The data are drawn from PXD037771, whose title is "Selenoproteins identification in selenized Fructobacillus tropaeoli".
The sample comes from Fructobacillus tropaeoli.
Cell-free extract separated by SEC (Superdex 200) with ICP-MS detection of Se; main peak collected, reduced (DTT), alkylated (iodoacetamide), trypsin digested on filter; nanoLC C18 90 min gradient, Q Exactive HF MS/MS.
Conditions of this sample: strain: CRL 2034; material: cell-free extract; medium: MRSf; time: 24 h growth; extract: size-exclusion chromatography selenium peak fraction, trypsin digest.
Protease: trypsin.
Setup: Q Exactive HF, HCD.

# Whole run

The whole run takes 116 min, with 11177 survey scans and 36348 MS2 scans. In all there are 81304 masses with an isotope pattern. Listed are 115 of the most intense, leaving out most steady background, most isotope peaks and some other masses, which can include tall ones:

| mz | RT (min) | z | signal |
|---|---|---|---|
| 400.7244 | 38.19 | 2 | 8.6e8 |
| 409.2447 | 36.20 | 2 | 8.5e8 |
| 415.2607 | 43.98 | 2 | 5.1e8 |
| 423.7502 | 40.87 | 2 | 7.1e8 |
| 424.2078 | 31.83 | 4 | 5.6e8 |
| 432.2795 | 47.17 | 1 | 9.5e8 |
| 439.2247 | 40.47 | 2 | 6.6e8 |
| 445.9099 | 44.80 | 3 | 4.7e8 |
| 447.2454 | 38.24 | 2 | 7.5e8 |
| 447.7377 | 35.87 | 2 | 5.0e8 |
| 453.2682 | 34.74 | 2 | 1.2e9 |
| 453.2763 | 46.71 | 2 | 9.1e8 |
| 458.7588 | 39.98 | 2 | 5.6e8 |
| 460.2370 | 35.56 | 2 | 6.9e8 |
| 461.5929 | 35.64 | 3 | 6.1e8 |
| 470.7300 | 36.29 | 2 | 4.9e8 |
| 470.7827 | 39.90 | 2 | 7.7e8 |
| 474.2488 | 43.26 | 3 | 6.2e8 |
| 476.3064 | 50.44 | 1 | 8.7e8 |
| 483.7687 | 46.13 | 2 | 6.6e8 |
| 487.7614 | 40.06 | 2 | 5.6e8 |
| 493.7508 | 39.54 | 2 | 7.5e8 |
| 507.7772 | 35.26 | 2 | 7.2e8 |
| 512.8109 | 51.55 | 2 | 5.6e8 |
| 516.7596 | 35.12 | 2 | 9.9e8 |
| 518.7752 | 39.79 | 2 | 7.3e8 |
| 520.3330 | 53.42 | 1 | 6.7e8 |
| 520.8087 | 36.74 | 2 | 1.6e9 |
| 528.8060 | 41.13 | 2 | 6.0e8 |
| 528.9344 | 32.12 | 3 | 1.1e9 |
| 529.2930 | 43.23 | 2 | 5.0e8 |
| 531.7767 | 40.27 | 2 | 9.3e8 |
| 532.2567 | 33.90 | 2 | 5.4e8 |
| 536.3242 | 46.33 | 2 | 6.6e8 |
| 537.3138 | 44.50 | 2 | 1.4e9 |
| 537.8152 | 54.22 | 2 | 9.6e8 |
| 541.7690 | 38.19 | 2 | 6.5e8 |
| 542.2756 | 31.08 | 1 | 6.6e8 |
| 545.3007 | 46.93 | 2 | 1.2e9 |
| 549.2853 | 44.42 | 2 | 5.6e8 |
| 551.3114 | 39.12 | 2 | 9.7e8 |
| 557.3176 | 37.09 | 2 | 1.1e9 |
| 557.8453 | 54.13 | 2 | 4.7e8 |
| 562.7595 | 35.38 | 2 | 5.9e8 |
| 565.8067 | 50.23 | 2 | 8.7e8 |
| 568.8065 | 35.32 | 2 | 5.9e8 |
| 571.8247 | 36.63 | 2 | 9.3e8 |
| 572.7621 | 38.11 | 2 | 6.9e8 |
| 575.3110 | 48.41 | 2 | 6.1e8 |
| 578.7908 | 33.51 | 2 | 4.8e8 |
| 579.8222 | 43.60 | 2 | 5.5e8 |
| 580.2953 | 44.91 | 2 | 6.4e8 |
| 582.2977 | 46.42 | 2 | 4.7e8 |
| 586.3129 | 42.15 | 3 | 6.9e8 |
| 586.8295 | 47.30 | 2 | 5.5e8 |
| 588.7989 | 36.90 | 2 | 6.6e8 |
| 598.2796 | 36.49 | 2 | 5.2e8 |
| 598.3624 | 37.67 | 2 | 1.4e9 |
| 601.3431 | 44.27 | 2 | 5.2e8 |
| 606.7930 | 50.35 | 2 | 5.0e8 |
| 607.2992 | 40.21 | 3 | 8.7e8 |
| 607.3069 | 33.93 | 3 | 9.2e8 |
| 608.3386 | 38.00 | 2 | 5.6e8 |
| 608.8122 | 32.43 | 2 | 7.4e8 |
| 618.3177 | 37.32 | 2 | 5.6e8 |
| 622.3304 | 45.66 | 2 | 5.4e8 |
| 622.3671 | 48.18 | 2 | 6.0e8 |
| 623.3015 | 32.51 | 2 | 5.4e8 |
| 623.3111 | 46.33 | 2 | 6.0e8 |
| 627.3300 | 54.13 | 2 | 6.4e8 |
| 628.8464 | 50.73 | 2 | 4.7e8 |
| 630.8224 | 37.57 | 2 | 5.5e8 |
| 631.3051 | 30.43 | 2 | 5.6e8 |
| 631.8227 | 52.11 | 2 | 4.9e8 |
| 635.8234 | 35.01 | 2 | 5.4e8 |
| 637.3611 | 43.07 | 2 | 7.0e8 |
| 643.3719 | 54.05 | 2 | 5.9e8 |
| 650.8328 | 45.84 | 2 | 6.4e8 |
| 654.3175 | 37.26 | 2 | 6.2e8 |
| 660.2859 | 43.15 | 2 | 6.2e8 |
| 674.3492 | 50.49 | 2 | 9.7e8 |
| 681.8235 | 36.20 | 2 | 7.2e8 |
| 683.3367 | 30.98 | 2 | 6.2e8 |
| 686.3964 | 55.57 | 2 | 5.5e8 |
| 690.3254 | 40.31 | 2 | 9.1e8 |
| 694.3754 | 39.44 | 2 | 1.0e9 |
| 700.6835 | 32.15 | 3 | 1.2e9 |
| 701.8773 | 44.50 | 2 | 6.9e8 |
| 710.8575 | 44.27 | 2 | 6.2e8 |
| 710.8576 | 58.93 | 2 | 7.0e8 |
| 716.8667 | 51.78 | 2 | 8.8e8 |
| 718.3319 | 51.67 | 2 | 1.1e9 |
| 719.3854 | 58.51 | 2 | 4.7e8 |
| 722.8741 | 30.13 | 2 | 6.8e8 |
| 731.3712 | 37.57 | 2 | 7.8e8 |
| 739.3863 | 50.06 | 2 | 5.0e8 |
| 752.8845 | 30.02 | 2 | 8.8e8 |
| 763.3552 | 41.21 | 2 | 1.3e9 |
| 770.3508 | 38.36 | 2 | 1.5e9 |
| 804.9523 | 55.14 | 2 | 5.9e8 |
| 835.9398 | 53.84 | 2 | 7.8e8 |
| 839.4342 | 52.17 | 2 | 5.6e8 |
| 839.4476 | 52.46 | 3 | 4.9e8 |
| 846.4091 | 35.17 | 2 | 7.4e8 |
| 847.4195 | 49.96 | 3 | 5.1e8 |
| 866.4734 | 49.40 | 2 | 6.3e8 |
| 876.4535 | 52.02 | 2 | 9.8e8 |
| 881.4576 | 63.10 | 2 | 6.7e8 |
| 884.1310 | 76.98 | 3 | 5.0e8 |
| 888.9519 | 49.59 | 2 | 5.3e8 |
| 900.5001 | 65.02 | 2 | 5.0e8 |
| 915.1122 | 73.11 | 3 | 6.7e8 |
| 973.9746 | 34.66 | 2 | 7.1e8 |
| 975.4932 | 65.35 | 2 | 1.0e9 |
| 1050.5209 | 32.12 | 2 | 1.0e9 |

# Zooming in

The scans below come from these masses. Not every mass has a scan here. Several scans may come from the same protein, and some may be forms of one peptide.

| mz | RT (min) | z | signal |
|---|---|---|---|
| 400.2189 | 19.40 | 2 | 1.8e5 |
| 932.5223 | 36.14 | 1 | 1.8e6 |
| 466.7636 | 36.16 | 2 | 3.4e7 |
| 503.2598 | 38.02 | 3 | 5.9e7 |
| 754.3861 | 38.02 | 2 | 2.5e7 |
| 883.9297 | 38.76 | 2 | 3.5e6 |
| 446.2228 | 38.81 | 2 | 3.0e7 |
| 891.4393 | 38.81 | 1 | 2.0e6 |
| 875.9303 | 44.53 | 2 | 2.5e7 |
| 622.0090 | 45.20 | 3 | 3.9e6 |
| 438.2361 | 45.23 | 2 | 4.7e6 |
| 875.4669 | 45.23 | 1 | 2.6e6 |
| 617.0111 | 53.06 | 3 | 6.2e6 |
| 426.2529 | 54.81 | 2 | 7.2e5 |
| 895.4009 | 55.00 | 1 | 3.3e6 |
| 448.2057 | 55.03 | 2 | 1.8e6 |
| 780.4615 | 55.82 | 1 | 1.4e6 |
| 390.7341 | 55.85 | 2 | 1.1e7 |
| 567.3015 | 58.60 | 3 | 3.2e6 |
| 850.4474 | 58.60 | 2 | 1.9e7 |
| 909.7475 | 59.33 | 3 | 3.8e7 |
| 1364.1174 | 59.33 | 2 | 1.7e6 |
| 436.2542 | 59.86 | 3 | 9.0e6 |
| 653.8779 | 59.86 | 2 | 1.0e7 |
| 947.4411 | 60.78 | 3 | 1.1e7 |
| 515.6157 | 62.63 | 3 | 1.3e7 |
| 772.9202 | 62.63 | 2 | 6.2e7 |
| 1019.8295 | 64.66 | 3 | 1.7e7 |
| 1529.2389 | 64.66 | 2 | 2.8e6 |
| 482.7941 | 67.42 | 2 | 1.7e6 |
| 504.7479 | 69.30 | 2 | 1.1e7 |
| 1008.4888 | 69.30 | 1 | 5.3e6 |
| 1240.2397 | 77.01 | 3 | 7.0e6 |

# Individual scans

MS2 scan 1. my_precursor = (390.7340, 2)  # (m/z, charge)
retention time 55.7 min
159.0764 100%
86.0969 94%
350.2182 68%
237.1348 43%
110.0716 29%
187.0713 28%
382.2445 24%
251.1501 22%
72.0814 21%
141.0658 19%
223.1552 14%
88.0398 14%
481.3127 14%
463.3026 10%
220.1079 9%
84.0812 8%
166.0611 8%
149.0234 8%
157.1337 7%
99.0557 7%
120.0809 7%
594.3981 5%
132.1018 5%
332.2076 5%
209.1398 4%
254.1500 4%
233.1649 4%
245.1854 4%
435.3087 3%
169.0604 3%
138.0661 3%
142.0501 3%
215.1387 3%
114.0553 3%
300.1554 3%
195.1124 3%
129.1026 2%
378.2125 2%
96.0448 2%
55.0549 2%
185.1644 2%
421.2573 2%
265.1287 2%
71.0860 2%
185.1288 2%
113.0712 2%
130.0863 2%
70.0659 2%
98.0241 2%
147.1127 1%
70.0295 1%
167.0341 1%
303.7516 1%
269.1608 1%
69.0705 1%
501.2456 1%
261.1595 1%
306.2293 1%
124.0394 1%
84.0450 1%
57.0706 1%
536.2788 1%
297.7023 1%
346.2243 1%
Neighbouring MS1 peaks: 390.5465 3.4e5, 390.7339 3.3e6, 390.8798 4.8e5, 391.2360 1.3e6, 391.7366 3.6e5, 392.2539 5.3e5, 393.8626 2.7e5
Candidates:
1. DALVHIL (confidence 0.95)
Assigned peaks: imm V (72.08), imm L/I (86.10), a1+ (88.04), imm H (110.07), y1+ (132.10), int(AL-CO) (157.13), a2+ (159.08), b2-H2O+ (169.06), int(AL) (185.13), b2+ (187.07), int(VH-CO) (209.14), int(HI-CO) (223.16), int(VH) (237.13), y2+ (245.19), int(HI) (251.15), y5++ (297.70), b3+ (300.16), int(LVH) (350.22), y3+ (382.24), int(ALVH) (421.26), y4-H2O+ (463.30), y4+ (481.31), b5+ (536.28), y5+ (594.40)

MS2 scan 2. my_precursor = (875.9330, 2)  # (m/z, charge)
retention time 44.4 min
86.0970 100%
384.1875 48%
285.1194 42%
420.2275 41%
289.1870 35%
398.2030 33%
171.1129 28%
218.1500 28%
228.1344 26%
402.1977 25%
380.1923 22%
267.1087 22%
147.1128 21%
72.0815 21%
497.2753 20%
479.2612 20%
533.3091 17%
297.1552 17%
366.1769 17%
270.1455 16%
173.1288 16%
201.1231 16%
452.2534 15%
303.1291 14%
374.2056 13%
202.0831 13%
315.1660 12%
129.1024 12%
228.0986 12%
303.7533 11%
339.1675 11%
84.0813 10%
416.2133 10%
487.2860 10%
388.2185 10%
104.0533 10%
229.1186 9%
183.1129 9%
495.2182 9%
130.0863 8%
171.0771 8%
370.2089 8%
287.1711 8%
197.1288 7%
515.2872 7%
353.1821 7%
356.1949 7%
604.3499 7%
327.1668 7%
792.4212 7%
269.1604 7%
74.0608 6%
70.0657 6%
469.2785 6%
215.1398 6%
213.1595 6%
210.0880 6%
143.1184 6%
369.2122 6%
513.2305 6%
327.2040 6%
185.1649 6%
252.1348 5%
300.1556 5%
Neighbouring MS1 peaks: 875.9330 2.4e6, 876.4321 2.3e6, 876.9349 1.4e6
Candidates:
1. IGGSTVEAEDTSALMAAK (confidence 0.99)
Assigned peaks: imm V (72.08), imm T (74.06), imm K-NH3 (84.08), imm L/I (86.10), imm M (104.05), y1-H2O+ (129.10), y1-NH3+ (130.09), a2+ (143.12), y1+ (147.11), b2+ (171.11), y2-NH3+ (201.12), int(GGS) (202.08), y2+ (218.15), b3+ (228.13), int(VE) (229.12), a4+ (287.17), y3+ (289.19), b4-H2O+ (297.16), int(VEA) (300.16), int(GGST) (303.13), b4+ (315.17), a5+ (388.22), b5-H2O+ (398.20), b5+ (416.21), y4+ (420.23), a6+ (487.29), b6-H2O+ (497.28), b6+ (515.29), y5+ (533.31), y6+ (604.35), y8+ (792.42)

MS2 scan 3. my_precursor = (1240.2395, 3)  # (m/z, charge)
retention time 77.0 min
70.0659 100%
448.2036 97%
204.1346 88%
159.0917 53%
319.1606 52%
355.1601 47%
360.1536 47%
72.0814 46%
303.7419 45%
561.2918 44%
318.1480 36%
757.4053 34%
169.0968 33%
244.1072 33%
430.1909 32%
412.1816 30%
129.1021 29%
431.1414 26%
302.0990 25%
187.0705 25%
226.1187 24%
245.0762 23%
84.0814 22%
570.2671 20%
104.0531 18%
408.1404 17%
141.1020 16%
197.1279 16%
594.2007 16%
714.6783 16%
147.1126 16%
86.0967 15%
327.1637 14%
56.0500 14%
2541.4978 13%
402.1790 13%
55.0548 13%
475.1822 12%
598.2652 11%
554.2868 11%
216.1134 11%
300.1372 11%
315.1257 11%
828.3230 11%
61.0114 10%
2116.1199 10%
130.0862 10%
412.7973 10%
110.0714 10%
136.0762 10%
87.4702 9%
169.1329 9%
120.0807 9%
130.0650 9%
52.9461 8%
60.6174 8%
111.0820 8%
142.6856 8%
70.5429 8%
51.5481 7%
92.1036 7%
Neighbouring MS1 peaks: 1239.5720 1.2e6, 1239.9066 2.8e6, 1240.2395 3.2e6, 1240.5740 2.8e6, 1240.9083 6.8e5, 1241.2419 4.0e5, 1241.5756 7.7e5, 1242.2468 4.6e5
Candidates:
1. DADEYVALLSHVDVMPAGEGWETDPFDPVIEDGK isolated at M+2 (confidence 0.90)
Assigned peaks: imm P (70.07), imm V (72.08), imm K-NH3 (84.08), imm L/I (86.10), imm M (104.05), imm H (110.07), imm F (120.08), y1-H2O+ (129.10), y1-NH3+ (130.09), imm Y (136.08), int(PA-CO) (141.10), y1+ (147.11), imm W (159.09), int(PA) (169.10), int(PV-CO) (169.13), b2+ (187.07), int(PV) (197.13), y2+ (204.13), int(GW-CO) (216.11), int(PAG) (226.12), int(GW) (244.11), int(DE) (245.08), int(MPA) (300.14), b3+ (302.10), y3+ (319.16), int(PAGE) (355.16), int(DPF) (360.15), int(DEY) (408.14), int(PAGEG) (412.18), y4-H2O+ (430.19), b4+ (431.14), y4+ (448.20), int(DPFD) (475.18), y5+ (561.29), b5+ (594.20), int(PAGEGW) (598.27), y7+ (757.41)

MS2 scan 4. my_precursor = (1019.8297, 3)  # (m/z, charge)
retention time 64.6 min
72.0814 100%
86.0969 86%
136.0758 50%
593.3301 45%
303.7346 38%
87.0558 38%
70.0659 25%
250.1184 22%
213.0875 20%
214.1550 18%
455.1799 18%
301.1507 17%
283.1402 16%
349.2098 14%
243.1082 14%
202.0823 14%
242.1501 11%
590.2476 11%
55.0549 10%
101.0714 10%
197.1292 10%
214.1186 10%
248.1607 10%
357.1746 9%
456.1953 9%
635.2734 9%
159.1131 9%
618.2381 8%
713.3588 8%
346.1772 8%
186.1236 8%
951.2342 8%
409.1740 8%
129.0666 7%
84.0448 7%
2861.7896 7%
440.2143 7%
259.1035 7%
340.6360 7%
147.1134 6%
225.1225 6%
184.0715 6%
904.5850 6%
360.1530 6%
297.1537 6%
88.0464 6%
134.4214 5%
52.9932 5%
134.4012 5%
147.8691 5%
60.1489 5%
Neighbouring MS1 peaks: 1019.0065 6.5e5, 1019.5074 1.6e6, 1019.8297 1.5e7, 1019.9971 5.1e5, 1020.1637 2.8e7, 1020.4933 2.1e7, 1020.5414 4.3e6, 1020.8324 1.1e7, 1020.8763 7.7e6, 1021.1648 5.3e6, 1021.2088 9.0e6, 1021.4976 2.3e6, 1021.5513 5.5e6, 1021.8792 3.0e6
Candidates:
1. QLDDYLTSGNIVNSVNYPDINEPFTTK (confidence 0.90)
Assigned peaks: imm P (70.07), imm V (72.08), imm E-H2O (84.04), imm L/I (86.10), imm N (87.06), a1+ (101.07), imm Y (136.08), y1+ (147.11), int(NS-H2O) (184.07), int(VN-CO) (186.12), int(NS) (202.08), int(PD) (213.09), int(VN) (214.12), a2+ (214.16), b2-NH3+ (225.12), b2+ (242.15), y2+ (248.16), int(SGN) (259.10), int(VNS-H2O) (283.14), int(VNS) (301.15), int(PFT) (346.18), y3+ (349.21), b3+ (357.17), int(TSGN) (360.15), int(PDIN) (440.21), b4-NH3+ (455.18), y5+ (593.33), b5-NH3+ (618.24), b5+ (635.27)

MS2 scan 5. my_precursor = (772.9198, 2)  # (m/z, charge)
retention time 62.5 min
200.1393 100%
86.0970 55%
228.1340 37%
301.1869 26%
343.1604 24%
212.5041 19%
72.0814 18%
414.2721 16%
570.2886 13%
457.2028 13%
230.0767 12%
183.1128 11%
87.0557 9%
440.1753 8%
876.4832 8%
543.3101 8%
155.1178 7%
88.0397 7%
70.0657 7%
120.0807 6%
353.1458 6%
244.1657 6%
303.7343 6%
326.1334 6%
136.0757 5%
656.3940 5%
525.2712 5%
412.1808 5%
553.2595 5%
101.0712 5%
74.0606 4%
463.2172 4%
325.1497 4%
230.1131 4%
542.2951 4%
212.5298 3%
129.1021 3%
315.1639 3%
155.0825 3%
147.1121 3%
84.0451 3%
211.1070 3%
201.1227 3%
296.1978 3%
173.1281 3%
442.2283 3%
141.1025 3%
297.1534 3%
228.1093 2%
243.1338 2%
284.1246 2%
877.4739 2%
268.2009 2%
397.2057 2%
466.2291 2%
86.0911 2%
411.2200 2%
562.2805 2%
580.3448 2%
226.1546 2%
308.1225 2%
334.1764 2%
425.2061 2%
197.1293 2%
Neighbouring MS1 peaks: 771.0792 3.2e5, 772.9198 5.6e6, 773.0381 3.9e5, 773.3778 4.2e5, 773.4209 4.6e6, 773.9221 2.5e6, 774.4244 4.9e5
Candidates:
1. NIDNLVGYIEIGPK (confidence 0.99)
Assigned peaks: imm P (70.07), imm V (72.08), imm E-H2O (84.05), imm L/I (86.10), a1+ (87.06), imm D (88.04), y1-H2O+ (129.10), imm Y (136.08), y1+ (147.11), int(GP) (155.08), a2+ (200.14), b2-NH3+ (211.11), y2-H2O+ (226.15), b2+ (228.13), int(DN) (230.08), int(IE) (243.13), y2+ (244.17), y3+ (301.19), a3+ (315.16), b3-H2O+ (325.15), b3-NH3+ (326.13), int(GYI) (334.18), b3+ (343.16), int(EIGP) (397.21), y4+ (414.27), b4-NH3+ (440.18), int(DNLV) (442.23), b4+ (457.20), int(GYIE) (463.22), a5+ (542.30), y5+ (543.31), b5-NH3+ (553.26), b5+ (570.29), y6+ (656.39), y8+ (876.48)

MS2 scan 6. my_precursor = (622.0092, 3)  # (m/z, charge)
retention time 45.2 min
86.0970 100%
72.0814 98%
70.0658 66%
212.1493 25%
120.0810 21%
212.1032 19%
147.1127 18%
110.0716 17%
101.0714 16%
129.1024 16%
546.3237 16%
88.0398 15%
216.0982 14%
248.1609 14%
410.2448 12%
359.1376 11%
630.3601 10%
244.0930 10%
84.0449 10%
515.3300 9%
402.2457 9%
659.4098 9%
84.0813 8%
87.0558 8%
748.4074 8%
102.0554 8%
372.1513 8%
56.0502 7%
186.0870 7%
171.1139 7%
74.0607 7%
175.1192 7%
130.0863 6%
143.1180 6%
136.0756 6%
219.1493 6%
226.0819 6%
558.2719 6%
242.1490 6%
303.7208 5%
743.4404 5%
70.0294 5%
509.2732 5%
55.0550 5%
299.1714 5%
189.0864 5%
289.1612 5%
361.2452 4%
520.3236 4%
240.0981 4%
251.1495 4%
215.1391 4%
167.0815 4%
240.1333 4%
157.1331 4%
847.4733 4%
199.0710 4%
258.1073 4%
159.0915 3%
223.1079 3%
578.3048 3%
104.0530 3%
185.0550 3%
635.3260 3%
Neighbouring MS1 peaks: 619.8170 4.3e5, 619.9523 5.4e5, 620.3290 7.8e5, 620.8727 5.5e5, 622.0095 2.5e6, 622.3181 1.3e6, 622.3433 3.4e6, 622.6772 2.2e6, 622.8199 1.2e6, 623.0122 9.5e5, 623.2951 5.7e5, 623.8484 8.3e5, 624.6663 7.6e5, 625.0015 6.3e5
Candidates:
1. LGVLHNNVPNM[Oxidation]IGQITK (confidence 0.99)
Assigned peaks: imm P (70.07), imm V (72.08), y1++ (74.06), imm Q-NH3 (84.04), imm K-NH3 (84.08), imm L/I (86.10), imm N (87.06), imm Q (101.07), imm M (104.05), imm H (110.07), y1-H2O+ (129.10), y1-NH3+ (130.09), a2+ (143.12), y1+ (147.11), b2+ (171.11), int(GQ) (186.09), int(PN) (212.10), int(IT) (215.14), int(QI) (242.15), y2+ (248.16), int(LH) (251.15), int(IGQ) (299.17), int(PNM[Oxidation]) (359.14), y3+ (361.25), y9++ (509.27), b5+ (520.32), y5+ (546.32), y6+ (659.41), b7+ (748.41), b8+ (847.47)

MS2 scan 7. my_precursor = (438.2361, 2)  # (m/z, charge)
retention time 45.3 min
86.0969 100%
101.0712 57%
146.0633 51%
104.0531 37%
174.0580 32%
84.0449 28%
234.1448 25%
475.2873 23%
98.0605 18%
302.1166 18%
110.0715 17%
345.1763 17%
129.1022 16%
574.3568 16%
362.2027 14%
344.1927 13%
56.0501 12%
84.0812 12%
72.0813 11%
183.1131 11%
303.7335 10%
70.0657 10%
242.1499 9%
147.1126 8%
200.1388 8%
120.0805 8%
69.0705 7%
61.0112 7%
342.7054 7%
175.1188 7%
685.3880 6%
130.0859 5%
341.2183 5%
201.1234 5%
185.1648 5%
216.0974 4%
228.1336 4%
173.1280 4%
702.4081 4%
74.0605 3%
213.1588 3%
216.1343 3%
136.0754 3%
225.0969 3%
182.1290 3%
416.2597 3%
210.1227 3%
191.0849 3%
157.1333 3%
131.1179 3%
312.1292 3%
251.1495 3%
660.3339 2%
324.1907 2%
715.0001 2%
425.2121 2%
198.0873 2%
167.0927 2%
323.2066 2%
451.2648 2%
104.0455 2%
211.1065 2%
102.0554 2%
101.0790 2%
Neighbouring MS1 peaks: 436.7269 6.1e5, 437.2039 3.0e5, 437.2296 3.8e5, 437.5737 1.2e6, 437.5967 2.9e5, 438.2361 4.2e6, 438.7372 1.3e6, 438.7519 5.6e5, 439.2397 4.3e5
Candidates:
1. [Acetyl]-MQVIQSK (confidence 0.99)
Assigned peaks: imm V (72.08), imm Q-NH3 (84.04), imm K-NH3 (84.08), imm L/I (86.10), imm Q (101.07), imm M (104.05), y1-H2O+ (129.10), y1-NH3+ (130.09), a1+ (146.06), y1+ (147.11), b1+ (174.06), int(VI-CO) (185.16), int(QS-H2O) (198.09), int(QV-CO) (200.14), int(VI) (213.16), int(QS) (216.10), y2-H2O+ (216.13), int(QV) (228.13), y2+ (234.14), int(IQ) (242.15), b2+ (302.12), int(QVI) (341.22), y6-H2O++ (342.71), y3-H2O+ (344.19), y3-NH3+ (345.18), y3+ (362.20), y4+ (475.29), y5+ (574.36), y6-NH3+ (685.39), y6+ (702.41)

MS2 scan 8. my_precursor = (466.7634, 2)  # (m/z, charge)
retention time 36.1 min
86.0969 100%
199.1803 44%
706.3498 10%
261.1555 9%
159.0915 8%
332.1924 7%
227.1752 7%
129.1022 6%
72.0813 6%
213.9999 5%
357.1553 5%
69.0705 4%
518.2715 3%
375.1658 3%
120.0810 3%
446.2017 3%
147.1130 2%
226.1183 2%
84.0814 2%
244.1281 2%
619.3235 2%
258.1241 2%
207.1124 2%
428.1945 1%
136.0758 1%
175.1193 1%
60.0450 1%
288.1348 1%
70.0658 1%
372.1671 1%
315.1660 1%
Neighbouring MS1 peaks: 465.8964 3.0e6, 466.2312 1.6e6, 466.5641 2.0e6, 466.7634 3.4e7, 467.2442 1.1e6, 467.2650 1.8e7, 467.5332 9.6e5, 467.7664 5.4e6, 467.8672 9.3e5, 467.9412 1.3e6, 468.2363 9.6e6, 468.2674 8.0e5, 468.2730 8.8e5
Candidates:
1. IISTWANK (confidence 0.99)
Assigned peaks: imm S (60.05), imm K-NH3 (84.08), imm L/I (86.10), y1-H2O+ (129.10), y1+ (147.11), imm W (159.09), a2+ (199.18), b2+ (227.18), y2-NH3+ (244.13), int(WA) (258.12), y2+ (261.16), int(TW) (288.13), y3-NH3+ (315.17), y3+ (332.19), int(STW-H2O) (357.16), int(WAN) (372.17), int(STW) (375.17), int(STWA) (446.20), y4+ (518.27), y5+ (619.32), y6+ (706.35)

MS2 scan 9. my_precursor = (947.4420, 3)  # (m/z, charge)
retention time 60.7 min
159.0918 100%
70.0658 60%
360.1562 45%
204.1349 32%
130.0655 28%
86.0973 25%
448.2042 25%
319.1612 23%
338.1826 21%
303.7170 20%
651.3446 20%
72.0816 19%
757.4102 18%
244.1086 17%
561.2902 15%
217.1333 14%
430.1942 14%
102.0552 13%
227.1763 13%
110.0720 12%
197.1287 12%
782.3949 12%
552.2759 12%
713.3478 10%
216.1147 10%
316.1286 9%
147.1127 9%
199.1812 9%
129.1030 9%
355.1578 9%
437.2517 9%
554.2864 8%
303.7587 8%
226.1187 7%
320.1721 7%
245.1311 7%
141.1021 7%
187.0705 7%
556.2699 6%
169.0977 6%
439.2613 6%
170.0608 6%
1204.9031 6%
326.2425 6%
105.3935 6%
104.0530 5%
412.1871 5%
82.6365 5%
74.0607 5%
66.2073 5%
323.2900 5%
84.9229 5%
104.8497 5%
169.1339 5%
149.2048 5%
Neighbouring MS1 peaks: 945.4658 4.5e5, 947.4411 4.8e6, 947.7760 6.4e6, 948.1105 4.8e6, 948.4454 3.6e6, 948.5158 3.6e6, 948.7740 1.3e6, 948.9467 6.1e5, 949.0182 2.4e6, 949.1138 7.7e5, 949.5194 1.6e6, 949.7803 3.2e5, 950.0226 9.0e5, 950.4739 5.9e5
Candidates:
1. LSHVDVMPAGEGWETDPFDPVIEDGK (confidence 0.90)
Assigned peaks: imm P (70.07), imm V (72.08), y1++ (74.06), imm L/I (86.10), imm E (102.06), imm M (104.05), imm H (110.07), y1-H2O+ (129.10), int(PA-CO) (141.10), y1+ (147.11), imm W (159.09), int(PA) (169.10), int(PV-CO) (169.13), int(GE) (187.07), int(PV) (197.13), y2+ (204.13), int(GW-CO) (216.11), int(PF-CO) (217.13), int(PAG) (226.12), int(GW) (244.11), int(PF) (245.13), int(WE) (316.13), y3+ (319.16), b3-H2O+ (320.17), b3+ (338.18), int(DPF) (360.16), y4-H2O+ (430.19), b4+ (437.25), y4+ (448.20), b5+ (552.28), int(PVIED) (554.29), y5+ (561.29), b6+ (651.34), y7+ (757.41), b7+ (782.39)

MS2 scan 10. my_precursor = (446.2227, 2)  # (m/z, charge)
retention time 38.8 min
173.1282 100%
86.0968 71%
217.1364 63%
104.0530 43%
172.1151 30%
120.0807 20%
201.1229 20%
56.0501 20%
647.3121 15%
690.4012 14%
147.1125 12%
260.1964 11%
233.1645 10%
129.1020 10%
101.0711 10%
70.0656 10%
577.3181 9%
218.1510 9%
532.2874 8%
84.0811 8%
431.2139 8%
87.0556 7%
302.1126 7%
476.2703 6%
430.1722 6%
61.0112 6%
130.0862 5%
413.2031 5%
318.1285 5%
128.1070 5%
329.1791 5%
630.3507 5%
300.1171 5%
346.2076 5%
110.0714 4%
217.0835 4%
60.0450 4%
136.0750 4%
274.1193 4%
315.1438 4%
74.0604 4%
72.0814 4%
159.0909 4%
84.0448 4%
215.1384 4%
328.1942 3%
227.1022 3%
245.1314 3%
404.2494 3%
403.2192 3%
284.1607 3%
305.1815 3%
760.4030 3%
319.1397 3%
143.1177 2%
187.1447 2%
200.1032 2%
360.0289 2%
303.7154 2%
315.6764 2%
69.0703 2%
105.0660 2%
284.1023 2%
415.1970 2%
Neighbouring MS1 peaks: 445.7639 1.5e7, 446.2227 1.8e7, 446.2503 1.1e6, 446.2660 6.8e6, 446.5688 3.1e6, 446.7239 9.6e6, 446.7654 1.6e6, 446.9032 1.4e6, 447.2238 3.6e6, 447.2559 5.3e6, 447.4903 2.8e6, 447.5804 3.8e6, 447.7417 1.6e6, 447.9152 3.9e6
Candidates:
1. MIDWQAK (confidence 0.99)
Assigned peaks: imm Q-NH3 (84.04), imm K-NH3 (84.08), imm L/I (86.10), imm Q (101.07), imm M (104.05), y1-H2O+ (129.10), y1-NH3+ (130.09), y1+ (147.11), imm W (159.09), y2-NH3+ (201.12), a2+ (217.14), y2+ (218.15), b2+ (245.13), y3-NH3+ (329.18), y3+ (346.21), int(IDW) (415.20), int(DWQ) (430.17), y4+ (532.29), y5+ (647.31), y6+ (760.40)

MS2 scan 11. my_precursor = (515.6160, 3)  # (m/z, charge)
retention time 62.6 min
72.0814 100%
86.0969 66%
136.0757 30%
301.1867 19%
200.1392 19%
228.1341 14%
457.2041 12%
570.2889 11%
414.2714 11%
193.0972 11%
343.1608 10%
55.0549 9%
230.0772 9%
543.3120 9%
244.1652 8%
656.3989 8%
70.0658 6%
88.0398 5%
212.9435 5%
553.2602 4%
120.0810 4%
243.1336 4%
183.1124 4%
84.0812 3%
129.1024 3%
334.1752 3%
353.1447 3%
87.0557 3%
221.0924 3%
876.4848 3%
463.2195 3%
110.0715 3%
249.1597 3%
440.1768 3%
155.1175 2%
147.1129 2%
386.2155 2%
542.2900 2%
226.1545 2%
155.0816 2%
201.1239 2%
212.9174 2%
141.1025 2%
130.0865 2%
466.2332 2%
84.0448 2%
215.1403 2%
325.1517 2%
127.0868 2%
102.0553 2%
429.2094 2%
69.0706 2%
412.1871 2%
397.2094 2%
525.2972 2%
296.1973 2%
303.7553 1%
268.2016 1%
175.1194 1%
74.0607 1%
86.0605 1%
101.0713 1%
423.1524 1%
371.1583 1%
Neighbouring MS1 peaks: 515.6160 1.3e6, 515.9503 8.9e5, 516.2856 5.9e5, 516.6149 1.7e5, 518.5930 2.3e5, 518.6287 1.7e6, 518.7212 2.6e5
Same neutral mass as scan 5, at another charge and at about the same time. Shared peaks include that scan's b5+, y1+, y2+, y3+, y4+, y5+, y6+ and y8+.
Candidates:
1. NIDNLVGYIEIGPK (confidence 0.99)
Assigned peaks: imm P (70.07), imm V (72.08), y1++ (74.06), imm E-H2O (84.04), imm K-NH3 (84.08), imm L/I (86.10), a1+ (87.06), imm D (88.04), imm E (102.06), int(GP-CO) (127.09), y1-H2O+ (129.10), y1-NH3+ (130.09), imm Y (136.08), y1+ (147.11), int(GP) (155.08), int(GY-CO) (193.10), a2+ (200.14), int(IE-CO) (215.14), int(GY) (221.09), y2-H2O+ (226.15), b2+ (228.13), int(DN) (230.08), int(IE) (243.13), y2+ (244.17), y3+ (301.19), b3-H2O+ (325.15), int(GYI) (334.18), b3+ (343.16), int(EIGP) (397.21), y4+ (414.27), a4+ (429.21), b4-NH3+ (440.18), b4+ (457.20), int(GYIE) (463.22), a5+ (542.29), y5+ (543.31), b5-NH3+ (553.26), b5+ (570.29), y6+ (656.40), y8+ (876.48)

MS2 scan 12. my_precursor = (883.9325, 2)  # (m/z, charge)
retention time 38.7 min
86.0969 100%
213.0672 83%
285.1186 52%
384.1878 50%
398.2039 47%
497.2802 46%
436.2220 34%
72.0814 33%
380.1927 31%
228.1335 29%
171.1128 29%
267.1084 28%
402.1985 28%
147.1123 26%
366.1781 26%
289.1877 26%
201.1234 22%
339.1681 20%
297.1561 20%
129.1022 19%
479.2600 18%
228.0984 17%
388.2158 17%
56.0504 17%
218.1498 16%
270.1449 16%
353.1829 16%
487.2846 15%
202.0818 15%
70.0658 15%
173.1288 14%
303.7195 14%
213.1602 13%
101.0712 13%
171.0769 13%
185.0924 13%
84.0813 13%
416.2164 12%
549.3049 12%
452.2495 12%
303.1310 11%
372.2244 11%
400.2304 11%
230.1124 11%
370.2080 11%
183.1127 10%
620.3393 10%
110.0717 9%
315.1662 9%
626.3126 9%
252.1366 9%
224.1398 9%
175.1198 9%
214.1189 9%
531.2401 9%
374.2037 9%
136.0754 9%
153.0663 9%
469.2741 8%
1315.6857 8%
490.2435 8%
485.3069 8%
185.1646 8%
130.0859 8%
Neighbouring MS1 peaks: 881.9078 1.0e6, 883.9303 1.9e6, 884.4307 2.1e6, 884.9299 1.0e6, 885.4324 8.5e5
Compared with scan 2, the neutral mass is about 16.00 Da heavier. Recurring here: that scan's b2+, b3+, b4+, b5+, y1+, y2+ and y3+. Moved by the same mass: that scan's y4+ to 436.22, y5+ to 549.30, y6+ to 620.34.
Candidates:
1. IGGSTVEAEDTSALM[Oxidation]AAK (confidence 0.90)
Assigned peaks: imm V (72.08), imm K-NH3 (84.08), imm L/I (86.10), y1-H2O+ (129.10), y1-NH3+ (130.09), y1+ (147.11), b2+ (171.11), y2-NH3+ (201.12), int(GGS) (202.08), y2+ (218.15), b3+ (228.13), y3+ (289.19), b4-H2O+ (297.16), int(GGST) (303.13), b4+ (315.17), y4-CH4SO+ (372.22), a5+ (388.22), b5-H2O+ (398.20), b5+ (416.22), y4+ (436.22), y5-CH4SO+ (485.31), y5+ (549.30), y6+ (620.34), b7-H2O+ (626.31)

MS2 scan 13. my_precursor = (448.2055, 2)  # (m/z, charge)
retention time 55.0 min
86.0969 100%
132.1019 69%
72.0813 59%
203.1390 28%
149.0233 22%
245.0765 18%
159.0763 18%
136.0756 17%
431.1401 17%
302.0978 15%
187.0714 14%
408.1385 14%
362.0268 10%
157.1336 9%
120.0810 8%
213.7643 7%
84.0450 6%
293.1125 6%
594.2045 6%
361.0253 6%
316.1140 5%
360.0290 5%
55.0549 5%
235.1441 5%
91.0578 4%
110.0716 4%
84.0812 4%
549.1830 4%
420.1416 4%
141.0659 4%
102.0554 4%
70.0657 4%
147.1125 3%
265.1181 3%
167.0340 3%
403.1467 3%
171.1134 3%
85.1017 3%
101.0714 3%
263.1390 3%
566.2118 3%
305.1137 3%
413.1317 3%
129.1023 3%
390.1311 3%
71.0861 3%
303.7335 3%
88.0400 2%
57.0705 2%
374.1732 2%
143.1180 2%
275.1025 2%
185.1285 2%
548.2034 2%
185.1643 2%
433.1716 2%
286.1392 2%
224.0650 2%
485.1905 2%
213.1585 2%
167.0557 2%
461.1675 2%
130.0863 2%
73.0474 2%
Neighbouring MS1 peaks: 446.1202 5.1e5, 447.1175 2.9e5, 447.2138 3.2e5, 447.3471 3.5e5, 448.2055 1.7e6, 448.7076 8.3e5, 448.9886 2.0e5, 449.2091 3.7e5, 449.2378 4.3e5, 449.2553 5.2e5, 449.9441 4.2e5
Candidates:
1. DADEYVAL (confidence 0.98)
Assigned peaks: imm V (72.08), imm E-H2O (84.05), imm L/I (86.10), a1+ (88.04), imm E (102.06), y1+ (132.10), imm Y (136.08), int(VA-CO) (143.12), a2+ (159.08), int(VA) (171.11), y2-H2O+ (185.13), b2+ (187.07), y2+ (203.14), int(YV-CO) (235.14), int(DE) (245.08), int(YV) (263.14), int(EY-CO) (265.12), int(EY-H2O) (275.10), int(EY) (293.11), b3+ (302.10), int(ADE) (316.11), int(DEY-H2O) (390.13), a4+ (403.15), int(DEY) (408.14), b4-H2O+ (413.13), b4+ (431.14), a5+ (566.21), b5+ (594.20)

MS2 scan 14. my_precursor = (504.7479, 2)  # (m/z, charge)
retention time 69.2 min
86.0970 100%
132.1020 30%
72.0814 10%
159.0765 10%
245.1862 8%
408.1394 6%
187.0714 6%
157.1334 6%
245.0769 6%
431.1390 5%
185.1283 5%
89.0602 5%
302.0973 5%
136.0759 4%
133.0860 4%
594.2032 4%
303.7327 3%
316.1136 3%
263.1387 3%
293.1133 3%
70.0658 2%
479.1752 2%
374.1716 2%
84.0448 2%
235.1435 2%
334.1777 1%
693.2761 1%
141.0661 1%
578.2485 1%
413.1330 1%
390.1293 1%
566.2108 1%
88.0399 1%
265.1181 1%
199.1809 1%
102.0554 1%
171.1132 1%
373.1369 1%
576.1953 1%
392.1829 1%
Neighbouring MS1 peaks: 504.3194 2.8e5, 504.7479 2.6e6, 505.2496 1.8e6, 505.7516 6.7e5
Relative to scan 13, this peptide measures about 113.08 Da heavier. Shared peaks include that scan's b2+, b3+, b4+, b5+ and y1+.
Candidates:
1. DADEYVALL (confidence 0.99)
Assigned peaks: imm V (72.08), imm E-H2O (84.04), imm L/I (86.10), a1+ (88.04), imm E (102.06), y1+ (132.10), imm Y (136.08), int(AL-CO) (157.13), a2+ (159.08), int(VA) (171.11), int(AL) (185.13), b2+ (187.07), int(YV-CO) (235.14), int(DE) (245.08), y2+ (245.19), int(YV) (263.14), int(EY-CO) (265.12), int(EY) (293.11), b3+ (302.10), int(ADE) (316.11), int(YVA) (334.18), int(EYV-H2O) (374.17), int(DEY-H2O) (390.13), int(EYV) (392.18), int(DEY) (408.14), b4-H2O+ (413.13), b4+ (431.14), int(ADEY) (479.18), a5+ (566.21), b5-H2O+ (576.20), b5+ (594.20), b6+ (693.28)

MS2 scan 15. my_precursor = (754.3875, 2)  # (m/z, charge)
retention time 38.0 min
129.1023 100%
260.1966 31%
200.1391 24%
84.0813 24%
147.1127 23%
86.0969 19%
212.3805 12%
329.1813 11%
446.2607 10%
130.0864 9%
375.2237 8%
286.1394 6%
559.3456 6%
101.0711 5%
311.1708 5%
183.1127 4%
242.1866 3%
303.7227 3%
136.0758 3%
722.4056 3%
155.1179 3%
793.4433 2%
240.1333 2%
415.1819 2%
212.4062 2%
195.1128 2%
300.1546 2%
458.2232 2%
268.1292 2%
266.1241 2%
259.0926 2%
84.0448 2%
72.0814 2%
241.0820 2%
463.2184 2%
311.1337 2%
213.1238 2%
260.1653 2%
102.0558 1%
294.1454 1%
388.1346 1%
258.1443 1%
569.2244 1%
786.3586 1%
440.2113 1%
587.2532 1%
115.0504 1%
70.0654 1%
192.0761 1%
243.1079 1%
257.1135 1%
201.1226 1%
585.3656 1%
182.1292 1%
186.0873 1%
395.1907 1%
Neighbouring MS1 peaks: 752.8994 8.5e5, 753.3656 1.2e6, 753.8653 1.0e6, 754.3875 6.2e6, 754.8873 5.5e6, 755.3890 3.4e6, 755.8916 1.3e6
Candidates:
1. AKEEEQAYLADLK (confidence 0.99)
Assigned peaks: imm E-H2O (84.04), imm K-NH3 (84.08), imm L/I (86.10), imm Q (101.07), imm E (102.06), y1-H2O+ (129.10), y1-NH3+ (130.09), imm Y (136.08), y1+ (147.11), b2-H2O+ (182.13), b2-NH3+ (183.11), b2+ (200.14), int(KE-H2O) (240.13), int(EE-H2O) (241.08), y2-H2O+ (242.19), int(KE) (258.14), int(EE) (259.09), y2+ (260.20), int(LAD) (300.15), b3-H2O+ (311.17), b3+ (329.18), y3+ (375.22), int(EEE) (388.13), b4-H2O+ (440.21), y4+ (446.26), b4+ (458.22), int(YLAD) (463.22), y5+ (559.35), y6+ (722.41), b7+ (786.36), y7+ (793.44)

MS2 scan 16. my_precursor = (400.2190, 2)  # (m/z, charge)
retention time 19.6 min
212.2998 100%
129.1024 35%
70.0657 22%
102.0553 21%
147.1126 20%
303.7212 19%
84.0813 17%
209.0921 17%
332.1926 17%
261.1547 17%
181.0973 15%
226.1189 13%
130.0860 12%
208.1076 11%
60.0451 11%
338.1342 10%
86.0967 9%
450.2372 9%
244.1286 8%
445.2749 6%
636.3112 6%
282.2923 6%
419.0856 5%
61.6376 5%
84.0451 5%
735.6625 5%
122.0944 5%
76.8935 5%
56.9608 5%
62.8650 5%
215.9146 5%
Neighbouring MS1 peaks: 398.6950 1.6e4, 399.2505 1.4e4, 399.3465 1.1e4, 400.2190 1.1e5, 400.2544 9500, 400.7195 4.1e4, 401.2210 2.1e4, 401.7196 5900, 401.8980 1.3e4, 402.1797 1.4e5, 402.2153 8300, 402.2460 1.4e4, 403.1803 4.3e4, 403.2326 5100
Candidates:
1. QPELANK (confidence 0.99)
Assigned peaks: imm P (70.07), imm E-H2O (84.05), imm K-NH3 (84.08), imm L/I (86.10), imm E (102.06), y1-H2O+ (129.10), y1-NH3+ (130.09), y1+ (147.11), b2-H2O+ (208.11), b2-NH3+ (209.09), b2+ (226.12), y2-NH3+ (244.13), y2+ (261.15), y3+ (332.19), b3-NH3+ (338.13), y4+ (445.27), b4-H2O+ (450.24)

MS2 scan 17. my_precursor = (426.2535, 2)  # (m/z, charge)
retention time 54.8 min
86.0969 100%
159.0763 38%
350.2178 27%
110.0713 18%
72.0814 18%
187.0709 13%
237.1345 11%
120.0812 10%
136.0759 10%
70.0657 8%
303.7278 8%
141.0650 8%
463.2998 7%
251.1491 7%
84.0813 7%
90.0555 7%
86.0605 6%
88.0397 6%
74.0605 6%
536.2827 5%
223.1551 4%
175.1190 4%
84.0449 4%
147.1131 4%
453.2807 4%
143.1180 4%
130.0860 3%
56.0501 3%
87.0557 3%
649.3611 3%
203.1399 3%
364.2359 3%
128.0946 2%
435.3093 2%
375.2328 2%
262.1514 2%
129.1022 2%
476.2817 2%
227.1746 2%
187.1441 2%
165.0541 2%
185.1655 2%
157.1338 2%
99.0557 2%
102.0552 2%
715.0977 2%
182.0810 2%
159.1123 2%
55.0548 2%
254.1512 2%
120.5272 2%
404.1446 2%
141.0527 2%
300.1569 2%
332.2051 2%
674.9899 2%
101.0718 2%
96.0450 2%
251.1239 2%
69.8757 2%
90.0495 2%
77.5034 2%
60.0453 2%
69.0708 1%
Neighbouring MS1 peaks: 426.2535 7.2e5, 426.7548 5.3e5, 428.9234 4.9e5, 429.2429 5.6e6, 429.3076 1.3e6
Relative to scan 1, the neutral mass is about 71.04 Da heavier. The peaks in common include scan 1's b2+, b3+ and b5+. Shifted by that mass: that scan's y1+ to 203.14 (y2+ here), y3+ to 453.28 (y4+ here).
Candidates:
1. DALVHILA (confidence 0.65)
Assigned peaks: imm V (72.08), imm L/I (86.10), a1+ (88.04), y1+ (90.06), imm H (110.07), a2+ (159.08), b2+ (187.07), y2+ (203.14), int(HI-CO) (223.16), int(IL) (227.17), int(VH) (237.13), int(HI) (251.15), b3+ (300.16), int(LVH) (350.22), int(HIL) (364.24), y4+ (453.28), int(LVHI) (463.30), b5+ (536.28), b6+ (649.36)

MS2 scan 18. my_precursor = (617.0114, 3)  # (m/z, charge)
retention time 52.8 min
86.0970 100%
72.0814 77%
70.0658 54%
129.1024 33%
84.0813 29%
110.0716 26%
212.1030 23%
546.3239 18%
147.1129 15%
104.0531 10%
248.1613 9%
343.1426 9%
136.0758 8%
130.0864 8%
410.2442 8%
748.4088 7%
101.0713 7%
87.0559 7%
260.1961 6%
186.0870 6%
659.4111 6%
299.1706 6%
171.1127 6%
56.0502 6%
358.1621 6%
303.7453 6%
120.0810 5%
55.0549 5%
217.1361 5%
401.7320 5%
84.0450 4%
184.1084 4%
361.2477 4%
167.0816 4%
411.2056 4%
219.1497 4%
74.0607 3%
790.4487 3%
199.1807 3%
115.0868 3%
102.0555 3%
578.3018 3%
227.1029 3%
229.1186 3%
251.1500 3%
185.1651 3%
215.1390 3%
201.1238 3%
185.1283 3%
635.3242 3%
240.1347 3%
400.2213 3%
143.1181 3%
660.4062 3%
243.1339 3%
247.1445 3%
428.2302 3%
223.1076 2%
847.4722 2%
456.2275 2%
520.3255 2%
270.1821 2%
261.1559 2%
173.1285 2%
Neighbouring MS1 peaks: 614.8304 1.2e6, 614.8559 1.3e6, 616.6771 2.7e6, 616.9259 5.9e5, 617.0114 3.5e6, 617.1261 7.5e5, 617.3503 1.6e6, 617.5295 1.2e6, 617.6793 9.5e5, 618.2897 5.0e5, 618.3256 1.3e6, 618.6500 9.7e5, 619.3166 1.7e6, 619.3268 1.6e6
Candidates:
1. LGVLHNNVPNMIGQITK isolated at M+1 (confidence 0.99)
Assigned peaks: imm P (70.07), imm V (72.08), y1++ (74.06), imm Q-NH3 (84.05), imm K-NH3 (84.08), imm L/I (86.10), imm N (87.06), imm Q (101.07), imm M (104.05), imm H (110.07), y1-H2O+ (129.10), y1-NH3+ (130.09), a2+ (143.12), y1+ (147.11), b2+ (171.11), int(PN-CO) (184.11), int(GQ) (186.09), int(PN) (212.10), int(IT) (215.14), y2+ (248.16), int(LH) (251.15), b3+ (270.18), int(IGQ) (299.17), int(PNM) (343.14), y3+ (361.25), int(GQIT) (400.22), int(PNMI) (456.23), b5+ (520.33), y5+ (546.32), y6+ (659.41), b7+ (748.41), y7+ (790.45), b8+ (847.47)

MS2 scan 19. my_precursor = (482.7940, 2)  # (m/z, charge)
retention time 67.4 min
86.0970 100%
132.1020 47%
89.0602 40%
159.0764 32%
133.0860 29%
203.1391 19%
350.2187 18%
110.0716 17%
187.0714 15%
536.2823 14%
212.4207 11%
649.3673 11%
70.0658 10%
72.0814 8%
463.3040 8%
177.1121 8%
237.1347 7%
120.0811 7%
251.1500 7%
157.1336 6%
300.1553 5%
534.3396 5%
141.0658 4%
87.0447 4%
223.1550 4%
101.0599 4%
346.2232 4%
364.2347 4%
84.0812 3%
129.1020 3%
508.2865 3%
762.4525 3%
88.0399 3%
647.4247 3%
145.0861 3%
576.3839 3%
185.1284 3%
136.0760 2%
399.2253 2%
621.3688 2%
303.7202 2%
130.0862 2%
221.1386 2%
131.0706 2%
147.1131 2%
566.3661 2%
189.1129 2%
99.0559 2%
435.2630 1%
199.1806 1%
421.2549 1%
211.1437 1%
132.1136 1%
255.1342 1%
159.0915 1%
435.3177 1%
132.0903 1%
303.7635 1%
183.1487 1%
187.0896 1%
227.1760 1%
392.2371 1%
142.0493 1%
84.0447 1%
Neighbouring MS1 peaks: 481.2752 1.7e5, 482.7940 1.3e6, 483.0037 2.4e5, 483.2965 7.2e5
Compared with scan 1, the neutral mass is about 184.12 Da heavier. Recurring here: that scan's b2+, b3+, b5+ and y1+. Moved by the same mass: that scan's y3+ to 566.37 (y5+ here).
Candidates:
1. DALVHILAL (confidence 0.99)
Assigned peaks: imm V (72.08), imm L/I (86.10), a1+ (88.04), imm H (110.07), y1+ (132.10), a2+ (159.08), y2-H2O+ (185.13), b2+ (187.07), int(IL-CO) (199.18), y2+ (203.14), int(HI-CO) (223.16), int(IL) (227.18), int(VH) (237.13), int(HI) (251.15), b3+ (300.16), int(LVH) (350.22), int(HIL) (364.23), b4+ (399.23), int(ALVH) (421.25), int(LVHI) (463.30), a5+ (508.29), b5+ (536.28), y5+ (566.37), a6+ (621.37), b6+ (649.37), b7+ (762.45)

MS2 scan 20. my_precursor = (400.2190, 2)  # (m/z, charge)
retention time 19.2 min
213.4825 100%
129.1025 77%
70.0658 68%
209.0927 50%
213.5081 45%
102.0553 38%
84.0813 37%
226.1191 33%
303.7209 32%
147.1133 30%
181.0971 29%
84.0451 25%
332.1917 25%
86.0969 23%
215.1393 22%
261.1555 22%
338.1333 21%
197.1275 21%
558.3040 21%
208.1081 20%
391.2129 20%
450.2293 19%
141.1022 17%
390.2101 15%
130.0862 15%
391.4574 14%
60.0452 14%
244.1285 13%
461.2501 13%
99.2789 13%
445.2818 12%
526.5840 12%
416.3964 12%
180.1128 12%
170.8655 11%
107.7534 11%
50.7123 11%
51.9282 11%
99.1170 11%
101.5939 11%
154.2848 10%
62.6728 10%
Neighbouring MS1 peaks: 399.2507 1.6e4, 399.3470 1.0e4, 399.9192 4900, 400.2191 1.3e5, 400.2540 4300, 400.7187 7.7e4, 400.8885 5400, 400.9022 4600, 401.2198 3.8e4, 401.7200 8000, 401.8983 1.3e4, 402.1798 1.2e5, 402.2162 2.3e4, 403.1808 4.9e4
The same precursor as scan 16 and at about the same time. The peaks in common include scan 16's b2+, y1+, y2+, y3+ and y4+.
Candidates:
1. QPELANK (confidence 0.98)
Assigned peaks: imm P (70.07), imm E-H2O (84.05), imm K-NH3 (84.08), imm L/I (86.10), imm E (102.06), y1-H2O+ (129.10), y1-NH3+ (130.09), y1+ (147.11), b2-H2O+ (208.11), b2-NH3+ (209.09), b2+ (226.12), y2-NH3+ (244.13), y2+ (261.16), y3+ (332.19), b3-NH3+ (338.13), precursor-H2O++ (391.21), y4+ (445.28), b4-H2O+ (450.23)

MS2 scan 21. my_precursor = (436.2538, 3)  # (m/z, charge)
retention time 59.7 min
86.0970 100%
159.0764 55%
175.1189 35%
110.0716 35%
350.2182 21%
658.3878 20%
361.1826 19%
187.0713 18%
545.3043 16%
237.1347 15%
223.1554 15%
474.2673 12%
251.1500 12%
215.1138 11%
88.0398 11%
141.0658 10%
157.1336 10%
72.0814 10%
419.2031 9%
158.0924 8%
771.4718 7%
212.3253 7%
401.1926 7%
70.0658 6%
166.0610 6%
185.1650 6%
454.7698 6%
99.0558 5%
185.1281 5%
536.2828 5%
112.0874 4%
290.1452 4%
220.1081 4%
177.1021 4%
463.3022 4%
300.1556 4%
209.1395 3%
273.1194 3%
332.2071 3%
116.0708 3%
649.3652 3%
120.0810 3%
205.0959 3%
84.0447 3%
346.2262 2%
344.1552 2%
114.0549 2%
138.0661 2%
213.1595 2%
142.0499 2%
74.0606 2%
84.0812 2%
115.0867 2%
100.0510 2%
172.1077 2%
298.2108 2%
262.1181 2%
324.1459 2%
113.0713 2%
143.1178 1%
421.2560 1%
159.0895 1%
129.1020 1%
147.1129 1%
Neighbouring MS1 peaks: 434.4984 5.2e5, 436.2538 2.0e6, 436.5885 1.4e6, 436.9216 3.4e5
Against scan 19, this peptide measures about 342.17 Da heavier. Recurring here: that scan's b2+, b3+, b5+ and b6+. Moved by the same mass: scan 19's y1+ to 474.27 (y4+ here), y2+ to 545.30 (y5+ here).
Candidates:
1. DALVHILALADR (confidence 0.99)
Assigned peaks: imm V (72.08), imm L/I (86.10), a1+ (88.04), imm H (110.07), imm R-NH3 (112.09), int(AL-CO) (157.13), y1-NH3+ (158.09), a2+ (159.08), y1+ (175.12), int(AL) (185.13), int(LV-CO) (185.17), b2+ (187.07), int(VH-CO) (209.14), int(LV) (213.16), int(HI-CO) (223.16), int(VH) (237.13), int(HI) (251.15), y2-NH3+ (273.12), y2+ (290.15), int(ILA) (298.21), b3+ (300.16), y3-NH3+ (344.16), int(LVH) (350.22), y3+ (361.18), int(ALVH) (421.26), y8++ (454.77), int(LVHI) (463.30), y4+ (474.27), b5+ (536.28), y5+ (545.30), b6+ (649.37), y6+ (658.39), y7+ (771.47)

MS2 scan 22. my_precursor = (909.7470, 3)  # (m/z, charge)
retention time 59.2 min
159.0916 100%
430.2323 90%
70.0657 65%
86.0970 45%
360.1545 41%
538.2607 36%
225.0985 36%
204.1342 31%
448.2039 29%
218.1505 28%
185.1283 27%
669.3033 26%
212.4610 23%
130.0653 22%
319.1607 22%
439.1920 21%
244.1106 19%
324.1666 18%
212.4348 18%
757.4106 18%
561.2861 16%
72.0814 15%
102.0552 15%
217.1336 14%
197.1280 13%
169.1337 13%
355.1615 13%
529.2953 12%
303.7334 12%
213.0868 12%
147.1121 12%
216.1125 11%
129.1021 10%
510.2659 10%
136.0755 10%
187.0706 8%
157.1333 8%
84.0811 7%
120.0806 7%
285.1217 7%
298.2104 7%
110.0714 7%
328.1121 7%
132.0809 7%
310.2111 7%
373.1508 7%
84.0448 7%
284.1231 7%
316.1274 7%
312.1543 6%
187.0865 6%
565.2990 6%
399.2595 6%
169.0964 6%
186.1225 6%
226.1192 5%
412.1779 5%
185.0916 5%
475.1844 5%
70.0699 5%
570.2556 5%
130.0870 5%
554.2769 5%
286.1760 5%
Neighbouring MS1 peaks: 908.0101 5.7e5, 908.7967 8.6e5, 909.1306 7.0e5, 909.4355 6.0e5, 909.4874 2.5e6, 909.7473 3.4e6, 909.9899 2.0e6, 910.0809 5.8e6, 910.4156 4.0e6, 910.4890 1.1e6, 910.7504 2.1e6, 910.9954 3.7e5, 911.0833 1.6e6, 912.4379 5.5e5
Against scan 9, the neutral mass is about 113.09 Da lighter. Recurring here: scan 9's y1+, y2+, y3+, y4+, y5+ and y7+. Moved by the same mass: that scan's b3+ to 225.10 (b2+ here), b4+ to 324.17 (b3+ here), b5+ to 439.19 (b4+ here), b6+ to 538.26 (b5+ here), b7+ to 669.30 (b6+ here).
Candidates:
1. SHVDVMPAGEGWETDPFDPVIEDGK (confidence 0.99)
Assigned peaks: imm P (70.07), imm V (72.08), imm E-H2O (84.04), imm K-NH3 (84.08), imm L/I (86.10), imm E (102.06), imm H (110.07), imm F (120.08), y1-H2O+ (129.10), y1-NH3+ (130.09), y1+ (147.11), imm W (159.09), int(PA) (169.10), int(PV-CO) (169.13), int(DP-CO) (185.09), y2-H2O+ (186.12), int(GE) (187.07), int(PV) (197.13), y2+ (204.13), int(DP) (213.09), b2+ (225.10), int(PAG) (226.12), int(PVI) (310.21), int(DPV) (312.15), int(WE) (316.13), y3+ (319.16), b3+ (324.17), int(PAGE) (355.16), int(DPF) (360.15), int(EGW) (373.15), b4+ (439.19), y4+ (448.20), int(DPFD) (475.18), a5+ (510.27), b5+ (538.26), y5+ (561.29), b6+ (669.30), y7+ (757.41)

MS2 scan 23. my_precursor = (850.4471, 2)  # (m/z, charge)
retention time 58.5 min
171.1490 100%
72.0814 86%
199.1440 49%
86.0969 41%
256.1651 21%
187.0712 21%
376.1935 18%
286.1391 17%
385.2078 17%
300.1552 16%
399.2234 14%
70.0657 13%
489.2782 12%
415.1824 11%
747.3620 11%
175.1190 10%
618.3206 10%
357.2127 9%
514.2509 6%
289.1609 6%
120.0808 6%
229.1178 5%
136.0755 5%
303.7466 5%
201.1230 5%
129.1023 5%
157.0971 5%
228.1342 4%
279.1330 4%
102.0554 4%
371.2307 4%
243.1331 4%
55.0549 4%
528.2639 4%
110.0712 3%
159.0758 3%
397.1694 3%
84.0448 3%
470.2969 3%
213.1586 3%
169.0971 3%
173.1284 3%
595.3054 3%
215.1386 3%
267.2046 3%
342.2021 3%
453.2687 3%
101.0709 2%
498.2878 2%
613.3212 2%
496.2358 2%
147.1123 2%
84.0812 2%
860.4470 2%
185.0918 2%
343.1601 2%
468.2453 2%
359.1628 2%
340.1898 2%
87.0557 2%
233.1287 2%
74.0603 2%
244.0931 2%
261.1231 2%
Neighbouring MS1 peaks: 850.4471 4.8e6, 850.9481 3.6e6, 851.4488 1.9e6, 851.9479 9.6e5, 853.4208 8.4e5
Candidates:
1. VVGELDLNIEELSNR (confidence 0.99)
Assigned peaks: imm V (72.08), imm E-H2O (84.04), imm L/I (86.10), imm N (87.06), imm E (102.06), int(VG-CO) (129.10), int(VG) (157.10), int(GE-CO) (159.08), a2+ (171.15), int(LS-CO) (173.13), y1+ (175.12), int(GE) (187.07), b2+ (199.14), int(LS) (201.12), int(EL-CO) (215.14), int(LN) (228.13), int(LD) (229.12), int(EL) (243.13), b3+ (256.17), int(VGE) (286.14), y2+ (289.16), int(GEL) (300.16), int(LDL) (342.20), int(DLN) (343.16), a4+ (357.21), y3-NH3+ (359.16), y3+ (376.19), b4+ (385.21), int(VGEL) (399.22), int(GELD) (415.18), a5+ (470.30), y4+ (489.28), b5+ (498.29), b6-H2O+ (595.31), b6+ (613.32), y5+ (618.32), y6+ (747.36), y7+ (860.45)

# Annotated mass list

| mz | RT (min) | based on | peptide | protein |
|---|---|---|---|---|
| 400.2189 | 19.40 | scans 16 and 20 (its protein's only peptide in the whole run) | QPELANK | atpE (rests on one peptide) |
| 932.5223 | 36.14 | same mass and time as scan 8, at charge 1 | IISTWANK | MFS family (AraJ) (A0A3F3H118) |
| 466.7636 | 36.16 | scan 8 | IISTWANK | MFS family (AraJ) (A0A3F3H118) |
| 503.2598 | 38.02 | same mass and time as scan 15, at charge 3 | AKEEEQAYLADLK | Acetylornithine deacetylase/Succinyl-diaminopimelate desuccinylase or related deacylase (ArgE) (A0A3F3H6M6) |
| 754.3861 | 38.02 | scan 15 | AKEEEQAYLADLK | Acetylornithine deacetylase/Succinyl-diaminopimelate desuccinylase or related deacylase (ArgE) (A0A3F3H6M6) |
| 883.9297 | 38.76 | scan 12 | IGGSTVEAEDTSALM[Oxidation]AAK | Phosphoglycerate dehydrogenase or related dehydrogenase (SerA) (A0ABN9YP68) |
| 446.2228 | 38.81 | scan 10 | MIDWQAK | Acetylornithine deacetylase/Succinyl-diaminopimelate desuccinylase or related deacylase (ArgE) (A0A3F3H6M6) |
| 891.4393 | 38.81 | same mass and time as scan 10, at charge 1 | MIDWQAK | Acetylornithine deacetylase/Succinyl-diaminopimelate desuccinylase or related deacylase (ArgE) (A0A3F3H6M6) |
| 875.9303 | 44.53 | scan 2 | IGGSTVEAEDTSALMAAK | Phosphoglycerate dehydrogenase or related dehydrogenase (SerA) (A0ABN9YP68) |
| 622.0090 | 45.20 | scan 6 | LGVLHNNVPNM[Oxidation]IGQITK | Phosphoglycerate dehydrogenase or related dehydrogenase (SerA) (A0ABN9YP68) |
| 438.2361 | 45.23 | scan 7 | [Acetyl]-MQVIQSK | MFS family (AraJ) (A0A3F3H118) |
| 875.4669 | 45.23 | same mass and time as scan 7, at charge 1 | [Acetyl]-MQVIQSK | MFS family (AraJ) (A0A3F3H118) |
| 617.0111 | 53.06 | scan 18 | LGVLHNNVPNMIGQITK isolated at M+1 | Phosphoglycerate dehydrogenase or related dehydrogenase (SerA) (A0ABN9YP68) |
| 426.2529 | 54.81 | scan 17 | DALVHILA (uncertain) | Acetylornithine deacetylase/Succinyl-diaminopimelate desuccinylase or related deacylase (ArgE) (A0A3F3H6M6), if the peptide is right |
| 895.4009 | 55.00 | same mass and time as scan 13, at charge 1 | DADEYVAL | Acetylornithine deacetylase/Succinyl-diaminopimelate desuccinylase or related deacylase (ArgE) (A0A3F3H6M6) |
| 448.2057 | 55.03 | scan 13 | DADEYVAL | Acetylornithine deacetylase/Succinyl-diaminopimelate desuccinylase or related deacylase (ArgE) (A0A3F3H6M6) |
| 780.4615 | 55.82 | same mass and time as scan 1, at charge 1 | DALVHIL | Acetylornithine deacetylase/Succinyl-diaminopimelate desuccinylase or related deacylase (ArgE) (A0A3F3H6M6) |
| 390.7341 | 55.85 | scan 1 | DALVHIL | Acetylornithine deacetylase/Succinyl-diaminopimelate desuccinylase or related deacylase (ArgE) (A0A3F3H6M6) |
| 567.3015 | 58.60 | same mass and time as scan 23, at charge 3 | VVGELDLNIEELSNR | Phosphoglycerate dehydrogenase or related dehydrogenase (SerA) (A0ABN9YP68) |
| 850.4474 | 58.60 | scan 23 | VVGELDLNIEELSNR | Phosphoglycerate dehydrogenase or related dehydrogenase (SerA) (A0ABN9YP68) |
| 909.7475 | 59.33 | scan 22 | SHVDVMPAGEGWETDPFDPVIEDGK | Acetylornithine deacetylase/Succinyl-diaminopimelate desuccinylase or related deacylase (ArgE) (A0A3F3H6M6) |
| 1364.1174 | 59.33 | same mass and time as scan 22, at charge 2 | SHVDVMPAGEGWETDPFDPVIEDGK | Acetylornithine deacetylase/Succinyl-diaminopimelate desuccinylase or related deacylase (ArgE) (A0A3F3H6M6) |
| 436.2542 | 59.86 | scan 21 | DALVHILALADR | Acetylornithine deacetylase/Succinyl-diaminopimelate desuccinylase or related deacylase (ArgE) (A0A3F3H6M6) |
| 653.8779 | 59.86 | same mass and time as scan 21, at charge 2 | DALVHILALADR | Acetylornithine deacetylase/Succinyl-diaminopimelate desuccinylase or related deacylase (ArgE) (A0A3F3H6M6) |
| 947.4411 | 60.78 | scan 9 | LSHVDVMPAGEGWETDPFDPVIEDGK | Acetylornithine deacetylase/Succinyl-diaminopimelate desuccinylase or related deacylase (ArgE) (A0A3F3H6M6) |
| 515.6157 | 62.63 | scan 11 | NIDNLVGYIEIGPK | Acetylornithine deacetylase/Succinyl-diaminopimelate desuccinylase or related deacylase (ArgE) (A0A3F3H6M6) |
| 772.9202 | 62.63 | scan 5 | NIDNLVGYIEIGPK | Acetylornithine deacetylase/Succinyl-diaminopimelate desuccinylase or related deacylase (ArgE) (A0A3F3H6M6) |
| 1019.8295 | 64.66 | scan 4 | QLDDYLTSGNIVNSVNYPDINEPFTTK | Phosphoglycerate dehydrogenase or related dehydrogenase (SerA) (A0ABN9YP68) |
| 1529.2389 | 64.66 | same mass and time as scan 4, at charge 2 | QLDDYLTSGNIVNSVNYPDINEPFTTK | Phosphoglycerate dehydrogenase or related dehydrogenase (SerA) (A0ABN9YP68) |
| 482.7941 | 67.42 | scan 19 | DALVHILAL | Acetylornithine deacetylase/Succinyl-diaminopimelate desuccinylase or related deacylase (ArgE) (A0A3F3H6M6) |
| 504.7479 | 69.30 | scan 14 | DADEYVALL | Acetylornithine deacetylase/Succinyl-diaminopimelate desuccinylase or related deacylase (ArgE) (A0A3F3H6M6) |
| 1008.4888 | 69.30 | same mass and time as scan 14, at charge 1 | DADEYVALL | Acetylornithine deacetylase/Succinyl-diaminopimelate desuccinylase or related deacylase (ArgE) (A0A3F3H6M6) |
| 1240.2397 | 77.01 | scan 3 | DADEYVALLSHVDVMPAGEGWETDPFDPVIEDGK isolated at M+2 | Acetylornithine deacetylase/Succinyl-diaminopimelate desuccinylase or related deacylase (ArgE) (A0A3F3H6M6) |

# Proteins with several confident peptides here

- Scans 1, 3, 5, 9, 10, 11, 13, 14, 15, 19, 21 and 22: 11 peptides of Acetylornithine deacetylase/Succinyl-diaminopimelate desuccinylase or related deacylase (ArgE) (FTRO_0013150, A0A3F3H6M6). These scans cover residues 1-20, 46-57 and 64-111 of its 471 residues. Scan 17 may belong here too.
- Scans 2, 4, 6, 12, 18 and 23: 4 peptides of Phosphoglycerate dehydrogenase or related dehydrogenase (SerA) (R53137_KAKDMLNK_00279, A0ABN9YP68). These scans cover residues 269-313 and 316-347 of its 390 residues.
- Scans 7 and 8: 2 peptides of MFS family (AraJ) (FTRO_0080420, A0A3F3H118). These scans cover residues 1-7 and 282-289 of its 408 residues.